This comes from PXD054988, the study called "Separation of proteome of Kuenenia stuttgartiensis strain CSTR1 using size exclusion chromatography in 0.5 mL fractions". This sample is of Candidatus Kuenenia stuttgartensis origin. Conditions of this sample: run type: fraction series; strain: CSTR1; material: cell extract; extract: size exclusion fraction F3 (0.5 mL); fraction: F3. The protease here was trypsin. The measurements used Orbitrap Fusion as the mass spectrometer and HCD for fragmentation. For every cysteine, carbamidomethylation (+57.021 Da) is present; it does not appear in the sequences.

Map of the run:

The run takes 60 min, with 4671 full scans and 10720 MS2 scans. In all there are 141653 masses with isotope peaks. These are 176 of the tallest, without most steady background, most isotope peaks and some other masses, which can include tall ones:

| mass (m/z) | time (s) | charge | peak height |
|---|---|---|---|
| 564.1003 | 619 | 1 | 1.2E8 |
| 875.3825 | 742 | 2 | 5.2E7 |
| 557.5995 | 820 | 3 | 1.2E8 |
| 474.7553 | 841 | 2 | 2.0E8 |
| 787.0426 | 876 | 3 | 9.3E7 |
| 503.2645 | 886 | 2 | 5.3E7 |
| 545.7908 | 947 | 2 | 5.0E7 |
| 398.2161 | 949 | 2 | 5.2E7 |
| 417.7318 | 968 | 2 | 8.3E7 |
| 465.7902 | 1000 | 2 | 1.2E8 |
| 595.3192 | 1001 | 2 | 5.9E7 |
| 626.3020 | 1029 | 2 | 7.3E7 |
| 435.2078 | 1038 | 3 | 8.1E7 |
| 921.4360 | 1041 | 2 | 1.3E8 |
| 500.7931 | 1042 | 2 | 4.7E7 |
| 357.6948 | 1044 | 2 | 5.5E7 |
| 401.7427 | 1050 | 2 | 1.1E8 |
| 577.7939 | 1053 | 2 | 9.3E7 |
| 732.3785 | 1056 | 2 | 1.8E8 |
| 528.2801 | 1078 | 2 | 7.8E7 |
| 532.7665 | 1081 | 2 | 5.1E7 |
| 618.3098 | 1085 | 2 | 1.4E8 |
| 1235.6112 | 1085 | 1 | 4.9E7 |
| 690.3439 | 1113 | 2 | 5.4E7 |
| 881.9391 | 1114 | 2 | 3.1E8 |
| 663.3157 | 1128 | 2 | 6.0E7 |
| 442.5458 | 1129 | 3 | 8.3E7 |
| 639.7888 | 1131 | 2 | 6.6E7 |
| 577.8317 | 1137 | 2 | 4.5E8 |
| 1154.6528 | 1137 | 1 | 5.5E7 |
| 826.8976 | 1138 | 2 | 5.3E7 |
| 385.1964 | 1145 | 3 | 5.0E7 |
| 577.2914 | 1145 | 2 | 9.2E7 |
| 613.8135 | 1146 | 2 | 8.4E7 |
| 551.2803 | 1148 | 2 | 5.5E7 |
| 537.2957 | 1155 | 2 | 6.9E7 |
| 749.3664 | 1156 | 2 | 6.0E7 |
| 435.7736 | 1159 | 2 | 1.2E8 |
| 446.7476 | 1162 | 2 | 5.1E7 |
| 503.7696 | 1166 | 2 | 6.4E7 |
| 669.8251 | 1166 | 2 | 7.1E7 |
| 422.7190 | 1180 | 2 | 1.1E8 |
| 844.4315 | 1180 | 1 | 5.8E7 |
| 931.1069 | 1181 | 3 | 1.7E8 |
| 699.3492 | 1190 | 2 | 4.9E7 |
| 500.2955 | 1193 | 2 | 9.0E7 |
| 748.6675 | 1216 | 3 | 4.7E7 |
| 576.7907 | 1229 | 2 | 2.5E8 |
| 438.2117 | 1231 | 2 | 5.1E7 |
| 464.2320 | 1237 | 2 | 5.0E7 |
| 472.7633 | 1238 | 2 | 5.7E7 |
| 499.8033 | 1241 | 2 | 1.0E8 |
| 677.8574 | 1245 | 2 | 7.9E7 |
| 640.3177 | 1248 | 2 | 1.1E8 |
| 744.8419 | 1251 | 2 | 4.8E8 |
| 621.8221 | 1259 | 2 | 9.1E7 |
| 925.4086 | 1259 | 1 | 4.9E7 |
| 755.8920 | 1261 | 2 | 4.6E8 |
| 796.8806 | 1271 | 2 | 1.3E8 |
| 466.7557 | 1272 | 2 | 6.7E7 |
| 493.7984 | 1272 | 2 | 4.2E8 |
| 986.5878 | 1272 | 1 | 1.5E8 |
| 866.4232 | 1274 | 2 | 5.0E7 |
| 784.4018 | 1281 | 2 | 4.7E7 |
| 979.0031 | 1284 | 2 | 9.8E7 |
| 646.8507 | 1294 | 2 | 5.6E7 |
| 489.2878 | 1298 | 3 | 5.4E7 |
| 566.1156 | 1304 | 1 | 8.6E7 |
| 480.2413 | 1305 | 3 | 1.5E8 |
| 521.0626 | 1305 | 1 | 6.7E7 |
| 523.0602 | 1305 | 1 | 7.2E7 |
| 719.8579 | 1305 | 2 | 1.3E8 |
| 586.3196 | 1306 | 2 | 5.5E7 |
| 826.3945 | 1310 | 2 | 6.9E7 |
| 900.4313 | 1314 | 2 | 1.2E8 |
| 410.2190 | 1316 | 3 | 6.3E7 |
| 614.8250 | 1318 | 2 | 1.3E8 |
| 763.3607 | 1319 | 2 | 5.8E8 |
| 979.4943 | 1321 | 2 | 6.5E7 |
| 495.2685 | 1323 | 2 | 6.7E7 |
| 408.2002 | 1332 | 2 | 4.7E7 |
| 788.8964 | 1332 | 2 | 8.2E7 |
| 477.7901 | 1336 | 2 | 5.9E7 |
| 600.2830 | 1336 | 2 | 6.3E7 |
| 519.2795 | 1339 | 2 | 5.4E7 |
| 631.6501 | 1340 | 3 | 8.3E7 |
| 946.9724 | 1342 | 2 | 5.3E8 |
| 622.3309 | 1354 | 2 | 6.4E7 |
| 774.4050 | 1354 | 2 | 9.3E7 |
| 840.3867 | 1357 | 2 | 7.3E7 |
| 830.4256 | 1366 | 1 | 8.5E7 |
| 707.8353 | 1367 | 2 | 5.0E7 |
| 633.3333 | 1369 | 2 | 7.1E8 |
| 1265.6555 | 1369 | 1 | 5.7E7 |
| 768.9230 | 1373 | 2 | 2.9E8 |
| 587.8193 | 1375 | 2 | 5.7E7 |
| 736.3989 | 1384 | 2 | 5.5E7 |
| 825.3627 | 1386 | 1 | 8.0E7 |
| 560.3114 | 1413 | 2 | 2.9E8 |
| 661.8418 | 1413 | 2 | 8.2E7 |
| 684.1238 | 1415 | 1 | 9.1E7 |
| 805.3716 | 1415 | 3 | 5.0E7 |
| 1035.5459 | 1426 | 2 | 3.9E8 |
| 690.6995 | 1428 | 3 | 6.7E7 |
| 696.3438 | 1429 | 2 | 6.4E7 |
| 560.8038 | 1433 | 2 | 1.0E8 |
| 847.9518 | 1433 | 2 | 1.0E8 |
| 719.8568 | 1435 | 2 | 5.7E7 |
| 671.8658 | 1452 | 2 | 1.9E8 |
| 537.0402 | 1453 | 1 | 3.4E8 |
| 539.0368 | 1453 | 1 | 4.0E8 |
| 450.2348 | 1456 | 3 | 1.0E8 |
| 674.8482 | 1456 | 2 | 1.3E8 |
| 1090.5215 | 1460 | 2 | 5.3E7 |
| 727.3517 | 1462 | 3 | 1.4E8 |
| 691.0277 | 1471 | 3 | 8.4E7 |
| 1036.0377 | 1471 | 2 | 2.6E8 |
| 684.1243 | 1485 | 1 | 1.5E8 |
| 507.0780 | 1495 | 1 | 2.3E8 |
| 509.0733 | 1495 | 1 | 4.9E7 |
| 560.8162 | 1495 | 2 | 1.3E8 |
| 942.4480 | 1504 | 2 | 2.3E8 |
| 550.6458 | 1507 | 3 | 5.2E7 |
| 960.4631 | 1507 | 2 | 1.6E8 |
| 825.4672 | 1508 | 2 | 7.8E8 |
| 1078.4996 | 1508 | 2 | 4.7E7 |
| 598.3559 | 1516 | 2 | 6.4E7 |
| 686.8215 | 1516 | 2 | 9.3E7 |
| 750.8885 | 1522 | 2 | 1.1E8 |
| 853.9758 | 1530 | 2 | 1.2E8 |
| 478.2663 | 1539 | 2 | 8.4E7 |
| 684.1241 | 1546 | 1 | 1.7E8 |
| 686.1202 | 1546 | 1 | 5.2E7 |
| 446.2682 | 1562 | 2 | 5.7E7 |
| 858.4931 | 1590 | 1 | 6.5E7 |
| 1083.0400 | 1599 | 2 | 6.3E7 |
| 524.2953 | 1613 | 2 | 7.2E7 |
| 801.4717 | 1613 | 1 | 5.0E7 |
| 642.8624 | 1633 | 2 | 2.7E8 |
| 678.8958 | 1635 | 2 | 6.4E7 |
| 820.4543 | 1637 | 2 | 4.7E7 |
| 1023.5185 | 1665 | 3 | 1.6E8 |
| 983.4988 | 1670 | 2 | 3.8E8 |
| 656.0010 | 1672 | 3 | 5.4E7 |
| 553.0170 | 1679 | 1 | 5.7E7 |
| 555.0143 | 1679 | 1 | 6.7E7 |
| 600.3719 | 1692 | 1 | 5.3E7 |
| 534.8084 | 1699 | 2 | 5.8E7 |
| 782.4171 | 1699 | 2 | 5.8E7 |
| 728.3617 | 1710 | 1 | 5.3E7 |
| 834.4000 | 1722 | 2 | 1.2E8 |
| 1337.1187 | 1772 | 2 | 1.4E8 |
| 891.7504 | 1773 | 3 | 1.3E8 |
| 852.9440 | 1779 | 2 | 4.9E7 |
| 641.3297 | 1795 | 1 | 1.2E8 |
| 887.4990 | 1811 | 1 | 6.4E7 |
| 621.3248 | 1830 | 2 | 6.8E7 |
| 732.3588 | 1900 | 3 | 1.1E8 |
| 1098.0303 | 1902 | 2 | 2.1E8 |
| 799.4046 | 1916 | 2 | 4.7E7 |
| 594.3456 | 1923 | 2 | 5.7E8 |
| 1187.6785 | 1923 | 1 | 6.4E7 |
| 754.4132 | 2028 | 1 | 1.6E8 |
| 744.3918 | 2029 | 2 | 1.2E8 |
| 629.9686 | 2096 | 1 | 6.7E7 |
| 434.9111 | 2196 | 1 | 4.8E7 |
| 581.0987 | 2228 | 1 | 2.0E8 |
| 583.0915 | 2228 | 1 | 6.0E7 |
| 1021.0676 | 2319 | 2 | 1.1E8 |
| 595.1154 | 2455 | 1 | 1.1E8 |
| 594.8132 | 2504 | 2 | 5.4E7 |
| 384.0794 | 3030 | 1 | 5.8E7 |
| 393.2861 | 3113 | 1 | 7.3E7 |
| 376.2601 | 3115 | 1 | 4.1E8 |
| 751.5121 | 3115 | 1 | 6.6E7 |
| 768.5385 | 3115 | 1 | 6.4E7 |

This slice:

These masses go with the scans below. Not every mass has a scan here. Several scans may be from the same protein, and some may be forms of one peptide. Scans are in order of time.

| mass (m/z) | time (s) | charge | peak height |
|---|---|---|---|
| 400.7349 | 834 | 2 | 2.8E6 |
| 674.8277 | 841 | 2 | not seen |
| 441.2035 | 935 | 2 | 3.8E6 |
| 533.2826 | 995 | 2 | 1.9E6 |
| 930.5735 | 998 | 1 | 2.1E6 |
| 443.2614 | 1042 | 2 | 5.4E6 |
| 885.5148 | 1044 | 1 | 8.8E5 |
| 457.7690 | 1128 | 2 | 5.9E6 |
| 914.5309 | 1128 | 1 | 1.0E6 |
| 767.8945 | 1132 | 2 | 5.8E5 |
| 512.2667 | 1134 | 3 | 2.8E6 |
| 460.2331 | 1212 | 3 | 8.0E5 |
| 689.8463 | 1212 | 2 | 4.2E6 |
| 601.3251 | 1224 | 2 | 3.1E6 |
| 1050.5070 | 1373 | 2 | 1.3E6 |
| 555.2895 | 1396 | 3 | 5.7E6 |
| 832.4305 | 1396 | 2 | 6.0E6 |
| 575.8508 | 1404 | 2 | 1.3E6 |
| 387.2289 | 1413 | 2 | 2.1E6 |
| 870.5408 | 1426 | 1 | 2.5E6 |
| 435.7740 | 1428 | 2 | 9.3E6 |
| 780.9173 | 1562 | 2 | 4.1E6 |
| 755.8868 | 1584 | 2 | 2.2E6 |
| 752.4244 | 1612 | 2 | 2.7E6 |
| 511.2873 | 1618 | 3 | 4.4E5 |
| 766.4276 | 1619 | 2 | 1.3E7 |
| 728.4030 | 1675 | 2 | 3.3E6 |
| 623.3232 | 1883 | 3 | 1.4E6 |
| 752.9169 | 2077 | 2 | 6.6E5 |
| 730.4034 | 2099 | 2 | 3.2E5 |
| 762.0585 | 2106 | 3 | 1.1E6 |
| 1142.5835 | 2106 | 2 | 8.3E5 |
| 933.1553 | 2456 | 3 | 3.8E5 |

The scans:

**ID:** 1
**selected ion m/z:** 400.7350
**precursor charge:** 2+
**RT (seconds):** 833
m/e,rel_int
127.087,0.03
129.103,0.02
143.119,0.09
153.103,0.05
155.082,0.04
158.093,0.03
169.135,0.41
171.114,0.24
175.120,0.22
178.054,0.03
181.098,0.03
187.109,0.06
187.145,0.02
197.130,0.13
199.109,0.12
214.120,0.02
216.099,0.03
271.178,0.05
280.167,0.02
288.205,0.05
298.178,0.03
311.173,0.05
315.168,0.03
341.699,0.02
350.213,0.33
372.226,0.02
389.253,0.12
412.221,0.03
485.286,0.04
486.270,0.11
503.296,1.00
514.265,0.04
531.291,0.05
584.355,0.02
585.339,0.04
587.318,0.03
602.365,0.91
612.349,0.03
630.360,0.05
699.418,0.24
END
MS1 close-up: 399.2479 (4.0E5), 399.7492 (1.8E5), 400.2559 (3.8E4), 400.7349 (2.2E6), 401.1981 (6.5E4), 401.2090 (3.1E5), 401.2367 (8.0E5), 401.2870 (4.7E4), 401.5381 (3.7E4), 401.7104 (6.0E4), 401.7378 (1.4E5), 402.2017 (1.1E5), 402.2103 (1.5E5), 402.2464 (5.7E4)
Explained peaks: y4 = 503.296; y5 = 602.365; PV-CO internal = 169.135; y6(2+) = 350.213; y6 = 699.418; a2 = 171.114; y1 = 175.120; PV internal = 197.130; y3 = 389.253; b2 = 199.109; y4-NH3 = 486.270; PVN internal = 311.173; y2 = 288.205; y2-NH3 = 271.178; y5-NH3 = 585.339; y4-H2O = 485.286; VNT internal = 315.168; b4 = 412.221; y1-NH3 = 158.093; b3 = 298.178; NT internal = 216.099; b2-H2O = 181.098; y6-NH3(2+) = 341.699; y3-NH3 = 372.226; VN internal = 214.120; b3-H2O = 280.167; y5-H2O = 584.355
Leading candidate: TPVNTIR
Reliability: 0.99
Source protein: DNA gyrase subunit A (gyrA, Q1PZI6, Kuenenia stuttgartiensis)

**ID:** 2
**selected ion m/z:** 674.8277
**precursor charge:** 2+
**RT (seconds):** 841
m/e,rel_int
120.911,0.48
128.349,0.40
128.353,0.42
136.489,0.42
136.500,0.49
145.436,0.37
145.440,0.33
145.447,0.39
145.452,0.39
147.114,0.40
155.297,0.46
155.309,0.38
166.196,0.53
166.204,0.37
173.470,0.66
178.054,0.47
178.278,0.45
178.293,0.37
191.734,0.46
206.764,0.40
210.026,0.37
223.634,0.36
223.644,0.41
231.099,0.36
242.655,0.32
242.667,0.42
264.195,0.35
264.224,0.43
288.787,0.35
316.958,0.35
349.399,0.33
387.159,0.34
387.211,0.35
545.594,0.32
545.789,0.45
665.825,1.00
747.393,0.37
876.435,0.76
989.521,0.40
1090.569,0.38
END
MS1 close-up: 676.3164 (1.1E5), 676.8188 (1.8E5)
Explained peaks: prec-H2O(2+) = 665.825; y7 = 876.435; y9(2+) = 545.789; y8 = 989.521; y1 = 147.114; y9 = 1090.569; y6 = 747.393; a2 = 231.099
Leading candidate: EETLEKEDVEK
Reliability: 0.80
Alternatives: something unlisted (0.20)
Source protein: ATP-dependent zinc metalloprotease FtsH (FtsH, Q1Q1P0, Kuenenia stuttgartiensis), if the peptide is right

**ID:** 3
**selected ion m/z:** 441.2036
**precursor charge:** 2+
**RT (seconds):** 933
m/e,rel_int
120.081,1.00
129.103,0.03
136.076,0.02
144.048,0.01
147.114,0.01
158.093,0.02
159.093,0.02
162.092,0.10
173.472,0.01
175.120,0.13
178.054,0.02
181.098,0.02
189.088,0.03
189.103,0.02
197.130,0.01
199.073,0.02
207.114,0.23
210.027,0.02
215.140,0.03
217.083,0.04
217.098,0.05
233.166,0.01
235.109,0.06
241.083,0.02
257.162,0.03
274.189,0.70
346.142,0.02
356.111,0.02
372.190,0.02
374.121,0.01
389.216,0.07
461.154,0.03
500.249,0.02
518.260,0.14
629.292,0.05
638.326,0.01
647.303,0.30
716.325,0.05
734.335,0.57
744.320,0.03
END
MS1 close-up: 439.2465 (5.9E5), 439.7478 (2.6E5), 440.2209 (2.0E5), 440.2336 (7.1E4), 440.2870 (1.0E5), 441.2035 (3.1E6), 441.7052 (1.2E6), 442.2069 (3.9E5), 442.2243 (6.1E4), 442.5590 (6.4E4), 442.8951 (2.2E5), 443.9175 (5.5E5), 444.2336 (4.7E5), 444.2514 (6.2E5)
Explained peaks: imm F = 120.081; y2 = 274.189; y6 = 734.335; y5 = 647.303; a2 = 207.114; y4 = 518.260; y1 = 175.120; y3 = 389.216; b2 = 235.109; y5-H2O = 629.292; b2-H2O = 217.098; y6-H2O = 716.325; SE internal = 217.083; y2-NH3 = 257.162; SE-CO internal = 189.088; SEED internal = 461.154; y1-NH3 = 158.093; EED-H2O internal = 356.111; y4-H2O = 500.249; b3-H2O = 346.142; SE-H2O internal = 199.073; y3-NH3 = 372.190; EED internal = 374.121
Leading candidate: FSEEDVR
Reliability: 0.99
Source protein: DNA gyrase subunit A (gyrA, Q1PZI6, Kuenenia stuttgartiensis)

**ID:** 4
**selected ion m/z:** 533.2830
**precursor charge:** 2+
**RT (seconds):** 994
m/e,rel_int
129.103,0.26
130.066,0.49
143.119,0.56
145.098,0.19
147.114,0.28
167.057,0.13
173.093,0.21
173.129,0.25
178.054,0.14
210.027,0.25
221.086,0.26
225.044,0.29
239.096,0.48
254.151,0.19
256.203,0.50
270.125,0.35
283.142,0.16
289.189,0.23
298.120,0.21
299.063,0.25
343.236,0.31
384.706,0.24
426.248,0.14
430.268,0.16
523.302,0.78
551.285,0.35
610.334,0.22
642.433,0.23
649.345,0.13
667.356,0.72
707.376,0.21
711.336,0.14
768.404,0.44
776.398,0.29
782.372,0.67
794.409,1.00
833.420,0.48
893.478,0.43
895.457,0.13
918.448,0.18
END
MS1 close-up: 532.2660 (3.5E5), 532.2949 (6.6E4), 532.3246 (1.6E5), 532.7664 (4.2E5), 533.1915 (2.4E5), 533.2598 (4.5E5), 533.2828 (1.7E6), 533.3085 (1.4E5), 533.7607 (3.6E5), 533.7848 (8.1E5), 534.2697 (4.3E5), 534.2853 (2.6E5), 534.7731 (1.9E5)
Explained peaks: y7 = 794.409; y8 = 893.478; y3 = 343.236; y7-H2O = 776.398; y1 = 147.114; y1-H2O = 129.103; y6 = 707.376; b2 = 173.093; a2 = 145.098; b3-H2O = 254.151; y4 = 430.268
Leading candidate: ATVSNYSPVK
Reliability: 0.99
Source protein: Putative membrane protein (KsCSTR_09510, Q1PYZ3, Kuenenia stuttgartiensis)

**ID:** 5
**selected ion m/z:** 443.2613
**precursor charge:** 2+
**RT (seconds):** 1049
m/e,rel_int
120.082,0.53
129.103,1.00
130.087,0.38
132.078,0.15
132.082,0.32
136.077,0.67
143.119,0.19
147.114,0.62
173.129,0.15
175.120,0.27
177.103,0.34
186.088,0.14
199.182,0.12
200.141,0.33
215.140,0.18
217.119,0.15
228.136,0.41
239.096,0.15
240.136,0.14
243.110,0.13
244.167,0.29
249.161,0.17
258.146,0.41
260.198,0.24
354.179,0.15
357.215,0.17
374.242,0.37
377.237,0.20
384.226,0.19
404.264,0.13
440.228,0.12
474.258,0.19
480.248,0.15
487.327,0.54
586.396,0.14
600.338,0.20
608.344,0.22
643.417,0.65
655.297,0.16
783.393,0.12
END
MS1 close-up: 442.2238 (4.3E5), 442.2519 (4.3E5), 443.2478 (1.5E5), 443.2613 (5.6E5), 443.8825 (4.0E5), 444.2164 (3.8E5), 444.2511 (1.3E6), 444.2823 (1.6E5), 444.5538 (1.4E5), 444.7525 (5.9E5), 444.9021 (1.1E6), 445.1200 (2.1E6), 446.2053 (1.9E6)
Explained peaks: y1-H2O = 129.103; y6 = 643.417; y1 = 147.114; y4 = 487.327; y1-NH3 = 130.087; y3 = 374.242; y4(2+) = 244.167; y2 = 260.198; GVIN internal = 384.226; y3-NH3 = 357.215; y5 = 586.396; b3 = 243.110
Leading candidate: GGQGVINIK
Reliability: 0.98
Source protein: DNA gyrase subunit A (gyrA, Q1PZI6, Kuenenia stuttgartiensis)

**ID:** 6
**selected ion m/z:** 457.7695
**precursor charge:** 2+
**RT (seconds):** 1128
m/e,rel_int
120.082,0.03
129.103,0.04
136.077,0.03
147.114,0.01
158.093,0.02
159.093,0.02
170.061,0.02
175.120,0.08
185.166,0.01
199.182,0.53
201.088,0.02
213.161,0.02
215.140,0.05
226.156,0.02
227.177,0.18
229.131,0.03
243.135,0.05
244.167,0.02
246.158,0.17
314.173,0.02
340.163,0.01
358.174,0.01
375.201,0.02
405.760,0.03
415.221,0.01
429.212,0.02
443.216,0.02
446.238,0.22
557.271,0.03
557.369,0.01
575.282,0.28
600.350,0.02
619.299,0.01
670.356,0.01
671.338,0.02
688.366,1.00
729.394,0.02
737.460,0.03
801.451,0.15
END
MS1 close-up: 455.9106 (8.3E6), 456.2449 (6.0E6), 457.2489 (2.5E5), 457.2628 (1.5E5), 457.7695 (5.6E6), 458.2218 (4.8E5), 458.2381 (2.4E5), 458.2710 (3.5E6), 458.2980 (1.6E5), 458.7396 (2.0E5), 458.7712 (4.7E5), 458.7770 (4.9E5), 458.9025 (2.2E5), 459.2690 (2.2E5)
Explained peaks: y6 = 688.366; a2 = 199.182; y5 = 575.282; y4 = 446.238; b2 = 227.177; y2 = 246.158; y7 = 801.451; y1 = 175.120; LE internal = 243.135; LE-CO internal = 215.140; y2-NH3 = 229.131; y5-H2O = 557.271; y6-NH3 = 671.338; y4-NH3 = 429.212; y3 = 375.201; LEA internal = 314.173; EA internal = 201.088; y1-NH3 = 158.093; LEAE internal = 443.216; y3-NH3 = 358.174; y6-H2O = 670.356
Leading candidate: IILEAEAR
Reliability: 0.99
Source protein: ATP-dependent zinc metalloprotease FtsH (FtsH, Q1Q1P0, Kuenenia stuttgartiensis)

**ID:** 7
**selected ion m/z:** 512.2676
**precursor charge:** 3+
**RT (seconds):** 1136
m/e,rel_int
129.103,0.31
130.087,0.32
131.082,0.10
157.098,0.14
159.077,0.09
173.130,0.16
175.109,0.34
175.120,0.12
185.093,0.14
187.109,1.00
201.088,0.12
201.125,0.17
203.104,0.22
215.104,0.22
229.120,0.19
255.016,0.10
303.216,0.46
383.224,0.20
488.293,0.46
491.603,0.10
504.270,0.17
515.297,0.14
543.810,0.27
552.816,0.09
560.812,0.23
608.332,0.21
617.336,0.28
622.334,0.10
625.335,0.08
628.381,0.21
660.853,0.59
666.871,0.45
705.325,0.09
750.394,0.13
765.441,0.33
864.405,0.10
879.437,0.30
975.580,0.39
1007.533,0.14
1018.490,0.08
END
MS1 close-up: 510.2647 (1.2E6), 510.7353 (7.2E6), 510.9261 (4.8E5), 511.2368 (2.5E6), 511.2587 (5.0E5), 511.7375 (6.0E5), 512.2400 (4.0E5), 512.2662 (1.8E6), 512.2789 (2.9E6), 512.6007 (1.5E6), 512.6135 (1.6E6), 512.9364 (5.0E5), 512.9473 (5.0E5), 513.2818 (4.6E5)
Explained peaks: a2 = 187.109; y11(2+) = 660.853; y2 = 303.216; y7 = 879.437; y9(2+) = 560.812; b2 = 215.104; y8(2+) = 504.270; y8 = 1007.533; y6 = 750.394; y1 = 175.120; y5 = 622.334; y10(2+) = 625.335
Leading candidate: DVAEIKEQFGDKR
Reliability: 0.99
Source protein: DNA gyrase subunit A (gyrA, Q1PZI6, Kuenenia stuttgartiensis)
Apparently also in the isolation window: TTVEEPIHIRPDK (3+, m/z 512.28): b2 = 203.104; y4 = 515.297; y5 = 628.381; y6 = 765.441; y8 = 975.580

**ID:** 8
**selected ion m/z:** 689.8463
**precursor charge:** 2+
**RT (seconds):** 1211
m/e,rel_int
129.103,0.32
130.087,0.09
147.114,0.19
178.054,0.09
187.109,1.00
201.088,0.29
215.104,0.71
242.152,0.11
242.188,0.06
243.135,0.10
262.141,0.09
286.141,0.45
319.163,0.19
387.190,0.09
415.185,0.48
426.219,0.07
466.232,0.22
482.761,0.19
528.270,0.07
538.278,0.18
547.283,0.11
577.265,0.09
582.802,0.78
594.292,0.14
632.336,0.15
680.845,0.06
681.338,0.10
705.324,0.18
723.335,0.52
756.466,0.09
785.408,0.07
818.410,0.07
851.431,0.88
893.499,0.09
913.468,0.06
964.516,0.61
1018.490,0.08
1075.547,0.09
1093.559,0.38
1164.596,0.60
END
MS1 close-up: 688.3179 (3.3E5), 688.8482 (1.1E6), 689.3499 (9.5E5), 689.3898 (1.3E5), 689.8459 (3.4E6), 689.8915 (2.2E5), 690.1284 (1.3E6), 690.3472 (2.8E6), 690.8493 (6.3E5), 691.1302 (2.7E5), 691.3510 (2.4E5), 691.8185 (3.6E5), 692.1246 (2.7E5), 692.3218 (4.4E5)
Against scan 7, the neutral mass is about 156.10 Da lighter. The peaks in common include scan 7's b2. Moved by the same mass: scan 7's y2 to 147.114 (y1 here), y5 to 466.232 (y4 here), y6 to 594.292 (y5 here), y7 to 723.335 (y6 here), y8 to 851.431 (y7 here).
Explained peaks: a2 = 187.109; y7 = 851.431; y10(2+) = 582.802; b2 = 215.104; y8 = 964.516; y10 = 1164.596; y6 = 723.335; b4 = 415.185; b3 = 286.141; y9 = 1093.559; y1-H2O = 129.103; AE internal = 201.088; y4 = 466.232; y1 = 147.114; y8(2+) = 482.761; y3 = 319.163; y9-H2O(2+) = 538.278; y6-H2O = 705.324; y11(2+) = 632.336; y5 = 594.292; y9(2+) = 547.283; EI internal = 243.135; prec-NH3(2+) = 681.338; a4 = 387.190; y1-NH3 = 130.087; y5-NH3 = 577.265; y2 = 262.141; y9-H2O = 1075.547; b7 = 785.408; y7(2+) = 426.219; b5 = 528.270; b8 = 913.468; prec-H2O(2+) = 680.845; IK internal = 242.188
Leading candidate: DVAEIKEQFGDK
Reliability: 0.99
Source protein: DNA gyrase subunit A (gyrA, Q1PZI6, Kuenenia stuttgartiensis)

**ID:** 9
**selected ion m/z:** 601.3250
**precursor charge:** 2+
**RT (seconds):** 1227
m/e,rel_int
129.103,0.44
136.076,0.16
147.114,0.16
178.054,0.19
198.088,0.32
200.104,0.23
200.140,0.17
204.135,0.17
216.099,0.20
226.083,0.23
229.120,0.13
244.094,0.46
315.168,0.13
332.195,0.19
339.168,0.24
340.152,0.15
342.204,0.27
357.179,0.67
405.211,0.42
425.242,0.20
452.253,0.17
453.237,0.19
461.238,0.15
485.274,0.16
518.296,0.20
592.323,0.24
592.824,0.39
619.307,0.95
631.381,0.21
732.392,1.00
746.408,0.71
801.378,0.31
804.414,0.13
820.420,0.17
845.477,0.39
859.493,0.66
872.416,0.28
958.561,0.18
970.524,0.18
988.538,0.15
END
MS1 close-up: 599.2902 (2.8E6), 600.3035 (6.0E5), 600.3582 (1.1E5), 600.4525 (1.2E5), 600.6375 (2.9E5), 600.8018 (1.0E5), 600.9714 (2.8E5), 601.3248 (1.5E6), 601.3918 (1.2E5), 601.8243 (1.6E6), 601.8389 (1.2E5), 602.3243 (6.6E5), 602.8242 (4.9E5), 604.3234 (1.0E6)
Explained peaks: y7 = 732.392; y6 = 619.307; b3 = 357.179; b2 = 244.094; y1-H2O = 129.103; y8 = 845.477; DLI internal = 342.204; b3-H2O = 339.168; prec-H2O(2+) = 592.323; b2-H2O = 226.083; a2 = 216.099; y3 = 332.195; b4-NH3 = 453.237; y9 = 958.561; y2 = 204.135; b4-H2O = 452.253; y1 = 147.114; b3-NH3 = 340.152; y4 = 461.238; DL internal = 229.120; y3-NH3 = 315.168
Leading candidate: QDLILGTEQGK
Reliability: 0.99
Source protein: DNA gyrase subunit A (gyrA, Q1PZI6, Kuenenia stuttgartiensis)

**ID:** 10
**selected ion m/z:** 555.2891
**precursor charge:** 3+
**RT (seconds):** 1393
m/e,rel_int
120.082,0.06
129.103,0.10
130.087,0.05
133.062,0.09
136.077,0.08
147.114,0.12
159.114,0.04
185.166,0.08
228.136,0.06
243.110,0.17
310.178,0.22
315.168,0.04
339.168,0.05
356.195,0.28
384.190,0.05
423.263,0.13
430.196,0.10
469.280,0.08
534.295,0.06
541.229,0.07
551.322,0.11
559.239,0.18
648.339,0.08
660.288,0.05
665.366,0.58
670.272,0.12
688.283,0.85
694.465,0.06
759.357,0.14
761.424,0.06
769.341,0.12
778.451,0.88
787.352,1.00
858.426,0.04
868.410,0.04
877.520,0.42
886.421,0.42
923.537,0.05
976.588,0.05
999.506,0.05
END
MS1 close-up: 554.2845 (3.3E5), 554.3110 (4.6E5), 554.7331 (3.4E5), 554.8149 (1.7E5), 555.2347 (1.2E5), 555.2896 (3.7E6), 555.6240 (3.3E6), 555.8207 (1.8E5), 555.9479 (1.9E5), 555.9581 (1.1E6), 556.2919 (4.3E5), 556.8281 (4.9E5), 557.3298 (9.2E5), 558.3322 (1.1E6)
Explained peaks: b7 = 787.352; y6 = 778.451; b6 = 688.283; y5 = 665.366; y7 = 877.520; b8 = 886.421; LNQ internal = 356.195; y2 = 310.178; b5 = 559.239; NQ internal = 243.110; a7 = 759.357; y3 = 423.263; y1 = 147.114; b6-H2O = 670.272; b7-H2O = 769.341; y4 = 551.322; y1-H2O = 129.103; b4 = 430.196; y5-NH3 = 648.339; imm Y = 136.077; LNQL internal = 469.280; b5-H2O = 541.229; y6-NH3 = 761.424; y4-NH3 = 534.295; LN internal = 228.136; y1-NH3 = 130.087; a6 = 660.288; b9 = 999.506; y8 = 976.588; a8 = 858.426; b3 = 315.168; b8-H2O = 868.410
Leading candidate: KGEDEEVVLNQLYK
Reliability: 0.99
Source protein: DNA gyrase subunit A (gyrA, Q1PZI6, Kuenenia stuttgartiensis)

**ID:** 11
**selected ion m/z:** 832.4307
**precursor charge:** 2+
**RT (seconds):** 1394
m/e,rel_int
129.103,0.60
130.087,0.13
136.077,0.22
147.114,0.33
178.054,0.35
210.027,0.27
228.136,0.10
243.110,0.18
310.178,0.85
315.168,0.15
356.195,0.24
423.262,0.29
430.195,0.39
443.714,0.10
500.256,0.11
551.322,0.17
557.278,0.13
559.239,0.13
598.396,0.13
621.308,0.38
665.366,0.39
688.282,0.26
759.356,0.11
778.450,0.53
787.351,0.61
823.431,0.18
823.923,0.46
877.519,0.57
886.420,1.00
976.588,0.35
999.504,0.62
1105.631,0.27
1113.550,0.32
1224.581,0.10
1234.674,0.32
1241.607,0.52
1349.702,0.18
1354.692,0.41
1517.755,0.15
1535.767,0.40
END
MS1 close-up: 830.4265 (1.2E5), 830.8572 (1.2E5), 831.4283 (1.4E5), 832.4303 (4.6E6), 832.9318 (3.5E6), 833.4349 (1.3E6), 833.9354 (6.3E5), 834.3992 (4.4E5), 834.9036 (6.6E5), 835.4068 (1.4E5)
The same neutral mass as scan 10, in a different charge state and at about the same time. Shared peaks include that scan's y1, y2, y3, y4, y5, y6, y7 and y8.
Explained peaks: b8 = 886.420; y2 = 310.178; b9 = 999.504; b7 = 787.351; y1-H2O = 129.103; y7 = 877.519; y6 = 778.450; b11 = 1241.607; prec-NH3(2+) = 823.923; b12 = 1354.692; y13 = 1535.767; y5 = 665.366; b4 = 430.195; b11(2+) = 621.308; y8 = 976.588; y1 = 147.114; b10 = 1113.550; y10 = 1234.674; y3 = 423.262; y9 = 1105.631; b6 = 688.282; LNQ internal = 356.195; imm Y = 136.077; prec-H2O(2+) = 823.431; y11 = 1349.702; NQ internal = 243.110; y4 = 551.322; b3 = 315.168; b13 = 1517.755; b5 = 559.239; b10(2+) = 557.278; y1-NH3 = 130.087; a7 = 759.356; b9(2+) = 500.256; LN internal = 228.136; b8(2+) = 443.714; b11-NH3 = 1224.581
Leading candidate: KGEDEEVVLNQLYK
Reliability: 0.99
Source protein: DNA gyrase subunit A (gyrA, Q1PZI6, Kuenenia stuttgartiensis)

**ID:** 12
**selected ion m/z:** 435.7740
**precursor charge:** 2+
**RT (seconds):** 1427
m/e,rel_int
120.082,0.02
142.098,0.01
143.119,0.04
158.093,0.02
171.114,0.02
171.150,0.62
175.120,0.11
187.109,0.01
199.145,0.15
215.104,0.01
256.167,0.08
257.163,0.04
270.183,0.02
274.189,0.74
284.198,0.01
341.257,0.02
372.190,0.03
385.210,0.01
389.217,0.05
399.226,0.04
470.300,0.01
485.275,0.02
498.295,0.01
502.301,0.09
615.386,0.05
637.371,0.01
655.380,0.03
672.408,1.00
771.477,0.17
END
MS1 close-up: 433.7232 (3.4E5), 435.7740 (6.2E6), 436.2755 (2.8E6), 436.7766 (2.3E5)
Explained peaks: y6 = 672.408; y2 = 274.189; a2 = 171.150; y7 = 771.477; b2 = 199.145; y1 = 175.120; y4 = 502.301; b3 = 256.167; y3 = 389.217; y5 = 615.386; y2-NH3 = 257.163; GL-CO internal = 143.119; GLLD internal = 399.226; y6-NH3 = 655.380; y3-NH3 = 372.190; y1-NH3 = 158.093; GL internal = 171.114; VGL internal = 270.183; y4-NH3 = 485.275; GLL internal = 284.198; DV-CO internal = 187.109; DV internal = 215.104
Leading candidate: VVGLLDVR
Reliability: 0.99
Source protein: DNA gyrase subunit A (gyrA, Q1PZI6, Kuenenia stuttgartiensis)

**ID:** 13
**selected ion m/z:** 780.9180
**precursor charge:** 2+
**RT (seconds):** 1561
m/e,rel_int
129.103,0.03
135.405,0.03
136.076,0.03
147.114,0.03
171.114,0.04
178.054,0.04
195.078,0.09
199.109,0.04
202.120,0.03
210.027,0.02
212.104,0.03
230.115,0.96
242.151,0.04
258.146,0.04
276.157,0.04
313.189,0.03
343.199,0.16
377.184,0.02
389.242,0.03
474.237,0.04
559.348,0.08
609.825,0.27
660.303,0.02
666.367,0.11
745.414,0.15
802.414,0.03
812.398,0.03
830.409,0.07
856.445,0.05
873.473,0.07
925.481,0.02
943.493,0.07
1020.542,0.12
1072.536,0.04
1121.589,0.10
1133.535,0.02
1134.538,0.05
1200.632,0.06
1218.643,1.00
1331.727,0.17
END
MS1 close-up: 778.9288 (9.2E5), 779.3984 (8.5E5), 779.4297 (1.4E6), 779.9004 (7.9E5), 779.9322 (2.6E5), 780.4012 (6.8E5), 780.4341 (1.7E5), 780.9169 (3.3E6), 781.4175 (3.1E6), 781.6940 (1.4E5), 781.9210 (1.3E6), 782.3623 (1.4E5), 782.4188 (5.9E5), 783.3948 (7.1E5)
Explained peaks: y11 = 1218.643; b2 = 230.115; y11(2+) = 609.825; y12 = 1331.727; b3 = 343.199; y7 = 745.414; y9 = 1020.542; y12(2+) = 666.367; y10 = 1121.589; y5 = 559.348; y8 = 873.473; y11-H2O = 1200.632; y8-NH3 = 856.445; y2 = 276.157; QL internal = 242.151; PTFQ internal = 474.237; y2-H2O = 258.146; PT internal = 199.109; GL internal = 171.114; a2 = 202.120; y3 = 389.242; y1-H2O = 129.103; b2-H2O = 212.104; y1 = 147.114; PTFQGE internal = 660.303; TFQ internal = 377.184
Leading candidate: TQLPTFQGEGLIEK
Reliability: 0.99
Source protein: ATP-dependent zinc metalloprotease FtsH (FtsH, Q1Q1P0, Kuenenia stuttgartiensis)

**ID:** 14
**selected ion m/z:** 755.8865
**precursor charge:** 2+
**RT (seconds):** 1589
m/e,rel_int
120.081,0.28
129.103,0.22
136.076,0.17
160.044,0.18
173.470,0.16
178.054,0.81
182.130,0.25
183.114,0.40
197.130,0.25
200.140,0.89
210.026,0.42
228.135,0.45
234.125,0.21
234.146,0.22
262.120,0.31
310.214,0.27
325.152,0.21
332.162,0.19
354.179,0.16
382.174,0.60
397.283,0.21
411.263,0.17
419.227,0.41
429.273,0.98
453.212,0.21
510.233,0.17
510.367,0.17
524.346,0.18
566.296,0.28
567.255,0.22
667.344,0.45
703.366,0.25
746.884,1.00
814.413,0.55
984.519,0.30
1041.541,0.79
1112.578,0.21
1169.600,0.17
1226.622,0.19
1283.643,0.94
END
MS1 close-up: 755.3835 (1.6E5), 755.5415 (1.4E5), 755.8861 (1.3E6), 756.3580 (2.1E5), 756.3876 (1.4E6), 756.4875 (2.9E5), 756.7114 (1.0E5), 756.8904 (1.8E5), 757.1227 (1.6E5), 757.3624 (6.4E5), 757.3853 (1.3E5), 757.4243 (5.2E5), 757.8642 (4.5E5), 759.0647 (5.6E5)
Explained peaks: prec-H2O(2+) = 746.884; y14 = 1283.643; a2 = 200.140; y10 = 1041.541; b5-NH3 = 382.174; y7 = 814.413; y6 = 667.344; b2 = 228.135; y4 = 419.227; y9 = 984.519; imm F = 120.081; y5 = 566.296; y2 = 234.146; y1-H2O = 129.103; b8-NH3 = 567.255; b6-NH3 = 453.212; y11 = 1112.578; b4-NH3 = 325.152; y13 = 1226.622; b7-NH3 = 510.233; y12 = 1169.600
Leading candidate: QVGGGAGGLFTFGQSK
Reliability: 0.99
Source protein: ATP-dependent zinc metalloprotease FtsH (FtsH, Q1Q1P0, Kuenenia stuttgartiensis)

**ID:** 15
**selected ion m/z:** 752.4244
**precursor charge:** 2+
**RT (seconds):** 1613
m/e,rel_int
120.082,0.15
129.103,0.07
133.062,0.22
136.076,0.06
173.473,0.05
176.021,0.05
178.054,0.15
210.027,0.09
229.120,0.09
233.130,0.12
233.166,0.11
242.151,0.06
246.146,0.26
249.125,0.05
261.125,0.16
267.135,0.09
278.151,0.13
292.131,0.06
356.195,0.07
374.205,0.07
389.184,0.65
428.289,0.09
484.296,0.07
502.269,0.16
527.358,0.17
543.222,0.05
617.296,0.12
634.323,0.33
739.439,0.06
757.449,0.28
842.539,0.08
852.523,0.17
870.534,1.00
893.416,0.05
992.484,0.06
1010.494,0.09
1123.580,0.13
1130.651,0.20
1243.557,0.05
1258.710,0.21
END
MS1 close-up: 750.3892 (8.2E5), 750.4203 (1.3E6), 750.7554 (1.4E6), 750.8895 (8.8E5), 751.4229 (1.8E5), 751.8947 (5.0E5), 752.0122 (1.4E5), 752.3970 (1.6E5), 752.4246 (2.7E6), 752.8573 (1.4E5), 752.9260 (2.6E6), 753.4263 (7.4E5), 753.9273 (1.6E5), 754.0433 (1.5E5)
Explained peaks: b8 = 870.534; PYQ internal = 389.184; y5 = 634.323; b7 = 757.449; y2 = 246.146; y1 = 133.062; b11 = 1258.710; b10 = 1130.651; b8-H2O = 852.523; b5 = 527.358; PY internal = 261.125; IPYQ internal = 502.269; PY-CO internal = 233.130; y5-NH3 = 617.296; b4 = 428.289; y2-NH3 = 229.120; a8 = 842.539; y3 = 374.205; y3-H2O = 356.195; b9(2+) = 484.296; YQ internal = 292.131; b7-H2O = 739.439; QL internal = 242.151; imm Y = 136.076
Leading candidate: KSIVVTEIPYQLN
Reliability: 0.99
Source protein: DNA gyrase subunit A (gyrA, Q1PZI6, Kuenenia stuttgartiensis)

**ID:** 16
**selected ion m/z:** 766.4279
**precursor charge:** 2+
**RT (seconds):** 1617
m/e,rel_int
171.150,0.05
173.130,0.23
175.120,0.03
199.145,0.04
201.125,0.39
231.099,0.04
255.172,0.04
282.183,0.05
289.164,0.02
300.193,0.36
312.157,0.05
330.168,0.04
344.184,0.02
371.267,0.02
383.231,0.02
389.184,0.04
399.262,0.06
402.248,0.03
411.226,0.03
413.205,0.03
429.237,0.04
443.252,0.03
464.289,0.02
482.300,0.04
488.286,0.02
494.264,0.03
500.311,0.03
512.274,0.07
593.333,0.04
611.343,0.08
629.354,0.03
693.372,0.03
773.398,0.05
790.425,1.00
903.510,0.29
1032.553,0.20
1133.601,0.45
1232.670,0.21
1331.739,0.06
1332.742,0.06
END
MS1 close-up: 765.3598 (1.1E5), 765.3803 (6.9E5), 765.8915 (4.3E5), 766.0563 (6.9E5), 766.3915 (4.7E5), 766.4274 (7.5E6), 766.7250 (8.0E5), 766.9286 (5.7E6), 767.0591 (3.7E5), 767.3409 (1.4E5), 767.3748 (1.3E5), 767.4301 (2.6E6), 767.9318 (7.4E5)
Explained peaks: y6 = 790.425; y9 = 1133.601; b2 = 201.125; b3 = 300.193; y7 = 903.510; a2 = 173.130; y10 = 1232.670; y8 = 1032.553; b6-H2O = 611.343; b4 = 399.262; y11 M+1 = 1332.742; y11 = 1331.739; y6-NH3 = 773.398; VTE-H2O internal = 312.157; b3-H2O = 282.183; VV-CO internal = 171.150; TE internal = 231.099; VV internal = 199.145; VVTE internal = 429.237; b5-H2O = 482.300; VTE internal = 330.168; PYQ internal = 389.184; y1 = 175.120; y3 = 402.248; b6 = 629.354; VTEI internal = 443.252; y5 = 693.372; b5 = 500.311; TEI internal = 344.184; a4 = 371.267; y2 = 289.164
Leading candidate: SIVVTEIPYQLNR
Reliability: 0.99
Source protein: DNA gyrase subunit A (gyrA, Q1PZI6, Kuenenia stuttgartiensis)

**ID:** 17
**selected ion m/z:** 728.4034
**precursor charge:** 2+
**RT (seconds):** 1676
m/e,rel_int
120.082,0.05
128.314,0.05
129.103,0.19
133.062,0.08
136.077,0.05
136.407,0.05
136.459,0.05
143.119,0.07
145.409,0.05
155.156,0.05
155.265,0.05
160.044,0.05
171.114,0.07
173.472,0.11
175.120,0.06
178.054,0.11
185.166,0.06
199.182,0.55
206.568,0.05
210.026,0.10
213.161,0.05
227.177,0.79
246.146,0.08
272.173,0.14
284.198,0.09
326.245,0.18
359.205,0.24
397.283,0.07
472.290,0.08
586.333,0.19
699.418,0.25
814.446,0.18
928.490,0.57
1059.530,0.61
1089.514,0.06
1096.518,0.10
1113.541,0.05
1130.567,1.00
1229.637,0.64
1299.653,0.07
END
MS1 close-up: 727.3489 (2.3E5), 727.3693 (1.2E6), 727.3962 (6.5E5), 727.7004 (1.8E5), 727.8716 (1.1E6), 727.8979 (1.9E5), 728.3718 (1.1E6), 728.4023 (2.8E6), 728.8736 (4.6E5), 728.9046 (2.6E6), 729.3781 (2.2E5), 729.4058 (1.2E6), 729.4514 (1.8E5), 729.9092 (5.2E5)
Explained peaks: y10 = 1130.567; b2 = 227.177; y11 = 1229.637; y9 = 1059.530; y8 = 928.490; a2 = 199.182; y6 = 699.418; y3 = 359.205; y5 = 586.333; b3 = 326.245; y7 = 814.446; y2 = 272.173; LVA internal = 284.198; y4 = 472.290; b4 = 397.283; VA-CO internal = 143.119; VA internal = 171.114; y1 = 175.120; LV-CO internal = 185.166; LV internal = 213.161; y10-NH3 = 1113.541
Leading candidate: ILVAMNDLNLSPR
Reliability: 0.99
Source protein: DNA gyrase subunit A (gyrA, Q1PZI6, Kuenenia stuttgartiensis)

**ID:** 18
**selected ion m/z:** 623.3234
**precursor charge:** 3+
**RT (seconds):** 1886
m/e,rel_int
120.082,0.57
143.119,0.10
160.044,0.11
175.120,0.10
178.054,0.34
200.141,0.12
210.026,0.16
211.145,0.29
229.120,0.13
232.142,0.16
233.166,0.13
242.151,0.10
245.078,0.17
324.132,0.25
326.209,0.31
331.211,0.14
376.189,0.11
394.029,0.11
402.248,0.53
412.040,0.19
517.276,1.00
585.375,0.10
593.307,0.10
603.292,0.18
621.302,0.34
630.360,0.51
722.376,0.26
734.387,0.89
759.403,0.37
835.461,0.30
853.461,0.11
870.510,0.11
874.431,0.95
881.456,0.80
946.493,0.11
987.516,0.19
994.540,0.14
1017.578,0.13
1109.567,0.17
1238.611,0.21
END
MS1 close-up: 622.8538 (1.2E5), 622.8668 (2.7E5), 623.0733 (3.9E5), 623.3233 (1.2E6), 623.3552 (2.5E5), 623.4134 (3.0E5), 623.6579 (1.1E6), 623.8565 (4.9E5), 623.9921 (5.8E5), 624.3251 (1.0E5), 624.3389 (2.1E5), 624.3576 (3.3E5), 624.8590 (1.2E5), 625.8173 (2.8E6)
Explained peaks: y5 = 517.276; y8 = 874.431; b7 = 734.387; b8 = 881.456; imm F = 120.082; y4 = 402.248; y6 = 630.360; y7 = 759.403; b6 = 621.302; b3 = 324.132; b11 = 1238.611; y9 = 987.516; b6-H2O = 603.292; b10 = 1109.567; DE internal = 245.078; y2 = 232.142; b9 = 994.540; y3 = 331.211; ID internal = 229.120; a8 = 853.461; FID internal = 376.189; y1 = 175.120; a6 = 593.307
Leading candidate: DAHPSIIFIDEIDAVGR
Reliability: 0.99
Source protein: ATP-dependent zinc metalloprotease FtsH (FtsH, Q1Q1P0, Kuenenia stuttgartiensis)

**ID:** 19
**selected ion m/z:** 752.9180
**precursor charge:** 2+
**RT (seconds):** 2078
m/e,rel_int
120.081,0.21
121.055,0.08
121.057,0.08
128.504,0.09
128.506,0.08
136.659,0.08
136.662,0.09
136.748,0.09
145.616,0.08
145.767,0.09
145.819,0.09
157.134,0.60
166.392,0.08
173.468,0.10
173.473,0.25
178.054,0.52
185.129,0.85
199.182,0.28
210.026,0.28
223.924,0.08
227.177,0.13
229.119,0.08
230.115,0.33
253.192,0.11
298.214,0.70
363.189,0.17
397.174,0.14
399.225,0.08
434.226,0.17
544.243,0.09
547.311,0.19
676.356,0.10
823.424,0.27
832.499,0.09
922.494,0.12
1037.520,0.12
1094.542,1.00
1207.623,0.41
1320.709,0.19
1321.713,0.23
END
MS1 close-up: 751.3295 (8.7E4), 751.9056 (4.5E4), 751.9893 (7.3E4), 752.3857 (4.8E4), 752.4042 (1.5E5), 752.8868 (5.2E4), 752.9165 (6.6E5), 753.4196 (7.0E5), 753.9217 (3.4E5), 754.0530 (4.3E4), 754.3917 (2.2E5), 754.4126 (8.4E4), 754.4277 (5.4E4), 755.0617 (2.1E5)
Explained peaks: y10 = 1094.542; b2 = 185.129; b3 = 298.214; a2 = 157.134; y11 = 1207.623; IL-CO internal = 199.182; y7 = 823.424; y12 M+1 = 1321.713; imm F = 120.081; y5 = 547.311; y12 = 1320.709; y4 = 434.226; y3 = 363.189; IL internal = 227.177; y8 = 922.494; y9 = 1037.520; y6 = 676.356; LLGD internal = 399.225
Leading candidate: AILLGDVFELATDK
Reliability: 0.99
Source protein: NADH-quinone oxidoreductase subunit I (NuoI, Q1PWH7, Kuenenia stuttgartiensis)

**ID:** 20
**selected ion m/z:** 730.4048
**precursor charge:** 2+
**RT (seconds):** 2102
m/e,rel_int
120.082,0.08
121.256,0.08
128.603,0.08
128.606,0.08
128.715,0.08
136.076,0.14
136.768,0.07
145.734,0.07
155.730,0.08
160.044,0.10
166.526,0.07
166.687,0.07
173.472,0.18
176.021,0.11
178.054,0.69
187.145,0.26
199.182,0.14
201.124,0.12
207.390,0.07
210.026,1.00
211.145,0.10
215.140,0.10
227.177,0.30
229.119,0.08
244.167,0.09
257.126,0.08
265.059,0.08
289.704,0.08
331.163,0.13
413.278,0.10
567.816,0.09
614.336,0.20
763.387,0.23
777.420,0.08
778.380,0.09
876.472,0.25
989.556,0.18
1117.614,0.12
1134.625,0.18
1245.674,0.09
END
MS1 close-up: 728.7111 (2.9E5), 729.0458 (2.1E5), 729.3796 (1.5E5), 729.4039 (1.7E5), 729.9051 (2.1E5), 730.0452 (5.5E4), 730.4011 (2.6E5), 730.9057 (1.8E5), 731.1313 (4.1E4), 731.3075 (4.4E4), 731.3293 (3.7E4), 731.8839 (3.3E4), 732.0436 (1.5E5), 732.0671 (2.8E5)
Explained peaks: a2 = 187.145; y8 = 876.472; y7 = 763.387; y11-H2O(2+) = 614.336; y9 = 989.556; y10 = 1117.614; b2 = 215.140; y11 = 1245.674
Leading candidate: TIQQIISELTGEK
Reliability: 0.90
Source protein: Putative hydroxylamine oxidoreductase hao (hao, Q1Q7J1, Kuenenia stuttgartiensis)

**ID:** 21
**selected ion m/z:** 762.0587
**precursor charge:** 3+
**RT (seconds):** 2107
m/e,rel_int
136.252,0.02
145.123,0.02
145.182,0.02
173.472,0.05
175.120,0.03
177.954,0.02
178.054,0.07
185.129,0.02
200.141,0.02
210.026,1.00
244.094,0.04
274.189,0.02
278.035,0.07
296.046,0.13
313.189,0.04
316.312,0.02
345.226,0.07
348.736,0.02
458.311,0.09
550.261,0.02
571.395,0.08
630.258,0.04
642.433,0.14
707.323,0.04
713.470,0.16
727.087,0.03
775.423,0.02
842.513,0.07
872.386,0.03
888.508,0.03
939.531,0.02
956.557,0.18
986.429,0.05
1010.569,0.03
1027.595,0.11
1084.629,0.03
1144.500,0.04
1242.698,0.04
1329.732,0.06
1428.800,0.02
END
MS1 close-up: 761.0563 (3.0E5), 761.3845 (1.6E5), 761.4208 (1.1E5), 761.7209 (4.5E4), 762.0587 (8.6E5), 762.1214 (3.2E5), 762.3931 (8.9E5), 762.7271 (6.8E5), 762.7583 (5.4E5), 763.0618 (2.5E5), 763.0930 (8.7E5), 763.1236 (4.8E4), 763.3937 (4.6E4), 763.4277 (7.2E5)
Explained peaks: y9 = 956.557; y7 = 713.470; y6 = 642.433; y10 = 1027.595; y4 = 458.311; y5 = 571.395; y3 = 345.226; y8 = 842.513; GAD internal = 244.094; b12 = 1144.500; y1 = 175.120; y10-NH3 = 1010.569; y2 = 274.189; y9-NH3 = 939.531
Leading candidate: GTPGMTGADLENLANEAALIAVR
Reliability: 0.99
Source protein: ATP-dependent zinc metalloprotease FtsH (FtsH, Q1Q1P0, Kuenenia stuttgartiensis)

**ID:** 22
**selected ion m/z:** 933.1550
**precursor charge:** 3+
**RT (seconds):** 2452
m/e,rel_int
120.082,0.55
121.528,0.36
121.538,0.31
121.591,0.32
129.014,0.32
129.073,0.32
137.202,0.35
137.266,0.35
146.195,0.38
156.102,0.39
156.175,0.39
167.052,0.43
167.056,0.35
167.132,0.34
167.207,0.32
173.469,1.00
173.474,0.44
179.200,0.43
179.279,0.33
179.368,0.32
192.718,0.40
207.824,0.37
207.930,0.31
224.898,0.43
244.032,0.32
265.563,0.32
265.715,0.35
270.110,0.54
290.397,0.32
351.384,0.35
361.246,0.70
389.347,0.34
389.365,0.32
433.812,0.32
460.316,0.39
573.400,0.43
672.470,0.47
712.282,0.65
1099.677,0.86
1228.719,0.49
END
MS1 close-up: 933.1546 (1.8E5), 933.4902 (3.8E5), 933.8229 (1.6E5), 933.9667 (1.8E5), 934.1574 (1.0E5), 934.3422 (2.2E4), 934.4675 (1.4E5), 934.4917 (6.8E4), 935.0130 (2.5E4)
Explained peaks: y10 = 1099.677; y3 = 361.246; imm F = 120.082; PGD internal = 270.110; y11 = 1228.719; y6 = 672.470; y5 = 573.400; y4 = 460.316
Leading candidate: VSPGDPETDPISFVQEGEQIVLVTLK
Reliability: 0.60
Alternatives: something unlisted (0.40)
Source protein: Putative lipoprotein releasing system transmembrane protein LolC (lolC, Q1Q115, Kuenenia stuttgartiensis), if the peptide is right

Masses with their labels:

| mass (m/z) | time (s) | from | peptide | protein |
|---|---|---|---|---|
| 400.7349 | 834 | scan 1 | TPVNTIR | gyrA |
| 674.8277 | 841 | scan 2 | EETLEKEDVEK (uncertain) | FtsH, if the peptide is right |
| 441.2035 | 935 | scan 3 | FSEEDVR | gyrA |
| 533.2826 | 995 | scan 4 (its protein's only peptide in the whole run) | ATVSNYSPVK | Putative membrane protein (Q1PYZ3) (rests on one peptide) |
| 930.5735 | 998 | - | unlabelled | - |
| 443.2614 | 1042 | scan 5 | GGQGVINIK | gyrA |
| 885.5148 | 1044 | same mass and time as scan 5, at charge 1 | GGQGVINIK | gyrA |
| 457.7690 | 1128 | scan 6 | IILEAEAR | FtsH |
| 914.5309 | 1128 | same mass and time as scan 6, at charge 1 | IILEAEAR | FtsH |
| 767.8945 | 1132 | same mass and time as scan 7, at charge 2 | DVAEIKEQFGDKR | gyrA |
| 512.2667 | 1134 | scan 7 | DVAEIKEQFGDKR | gyrA |
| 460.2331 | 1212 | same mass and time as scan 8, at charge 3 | DVAEIKEQFGDK | gyrA |
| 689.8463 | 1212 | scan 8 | DVAEIKEQFGDK | gyrA |
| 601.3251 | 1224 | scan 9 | QDLILGTEQGK | gyrA |
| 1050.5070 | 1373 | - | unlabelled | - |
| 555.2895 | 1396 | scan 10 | KGEDEEVVLNQLYK | gyrA |
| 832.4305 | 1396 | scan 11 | KGEDEEVVLNQLYK | gyrA |
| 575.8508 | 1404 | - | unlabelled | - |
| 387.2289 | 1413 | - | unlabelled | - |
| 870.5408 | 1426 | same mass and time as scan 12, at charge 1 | VVGLLDVR | gyrA |
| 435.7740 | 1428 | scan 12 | VVGLLDVR | gyrA |
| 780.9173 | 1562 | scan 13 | TQLPTFQGEGLIEK | FtsH |
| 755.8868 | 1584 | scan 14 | QVGGGAGGLFTFGQSK | FtsH |
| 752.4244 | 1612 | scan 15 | KSIVVTEIPYQLN | gyrA |
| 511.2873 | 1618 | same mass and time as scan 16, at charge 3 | SIVVTEIPYQLNR | gyrA |
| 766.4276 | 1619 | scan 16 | SIVVTEIPYQLNR | gyrA |
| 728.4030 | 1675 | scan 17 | ILVAMNDLNLSPR | gyrA |
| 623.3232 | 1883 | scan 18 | DAHPSIIFIDEIDAVGR | FtsH |
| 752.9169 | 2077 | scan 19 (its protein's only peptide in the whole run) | AILLGDVFELATDK | NuoI (rests on one peptide) |
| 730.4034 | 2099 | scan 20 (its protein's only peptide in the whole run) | TIQQIISELTGEK | hao (rests on one peptide) |
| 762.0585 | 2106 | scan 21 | GTPGMTGADLENLANEAALIAVR | FtsH |
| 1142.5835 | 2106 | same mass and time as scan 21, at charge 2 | GTPGMTGADLENLANEAALIAVR | FtsH |
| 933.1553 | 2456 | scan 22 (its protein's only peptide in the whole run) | VSPGDPETDPISFVQEGEQIVLVTLK (uncertain) | lolC, if the peptide is right (rests on one peptide) |

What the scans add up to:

- Scans 1, 3, 5, 7, 8, 9, 10, 11, 12, 15, 16 and 17: 11 peptides of DNA gyrase subunit A (gyrA, Q1PZI6, Kuenenia stuttgartiensis). These scans cover residues 48-60, 256-269, 308-321, 470-482, 656-666, 670-676, 731-739, 747-754 and 771-777 of its 838 residues.
- Scans 6, 13, 14, 18 and 21: 5 peptides of ATP-dependent zinc metalloprotease FtsH (FtsH, Q1Q1P0, Kuenenia stuttgartiensis). These scans cover residues 109-122, 167-182, 286-302, 396-418 and 593-600 of its 637 residues. Scan 2 may belong here too.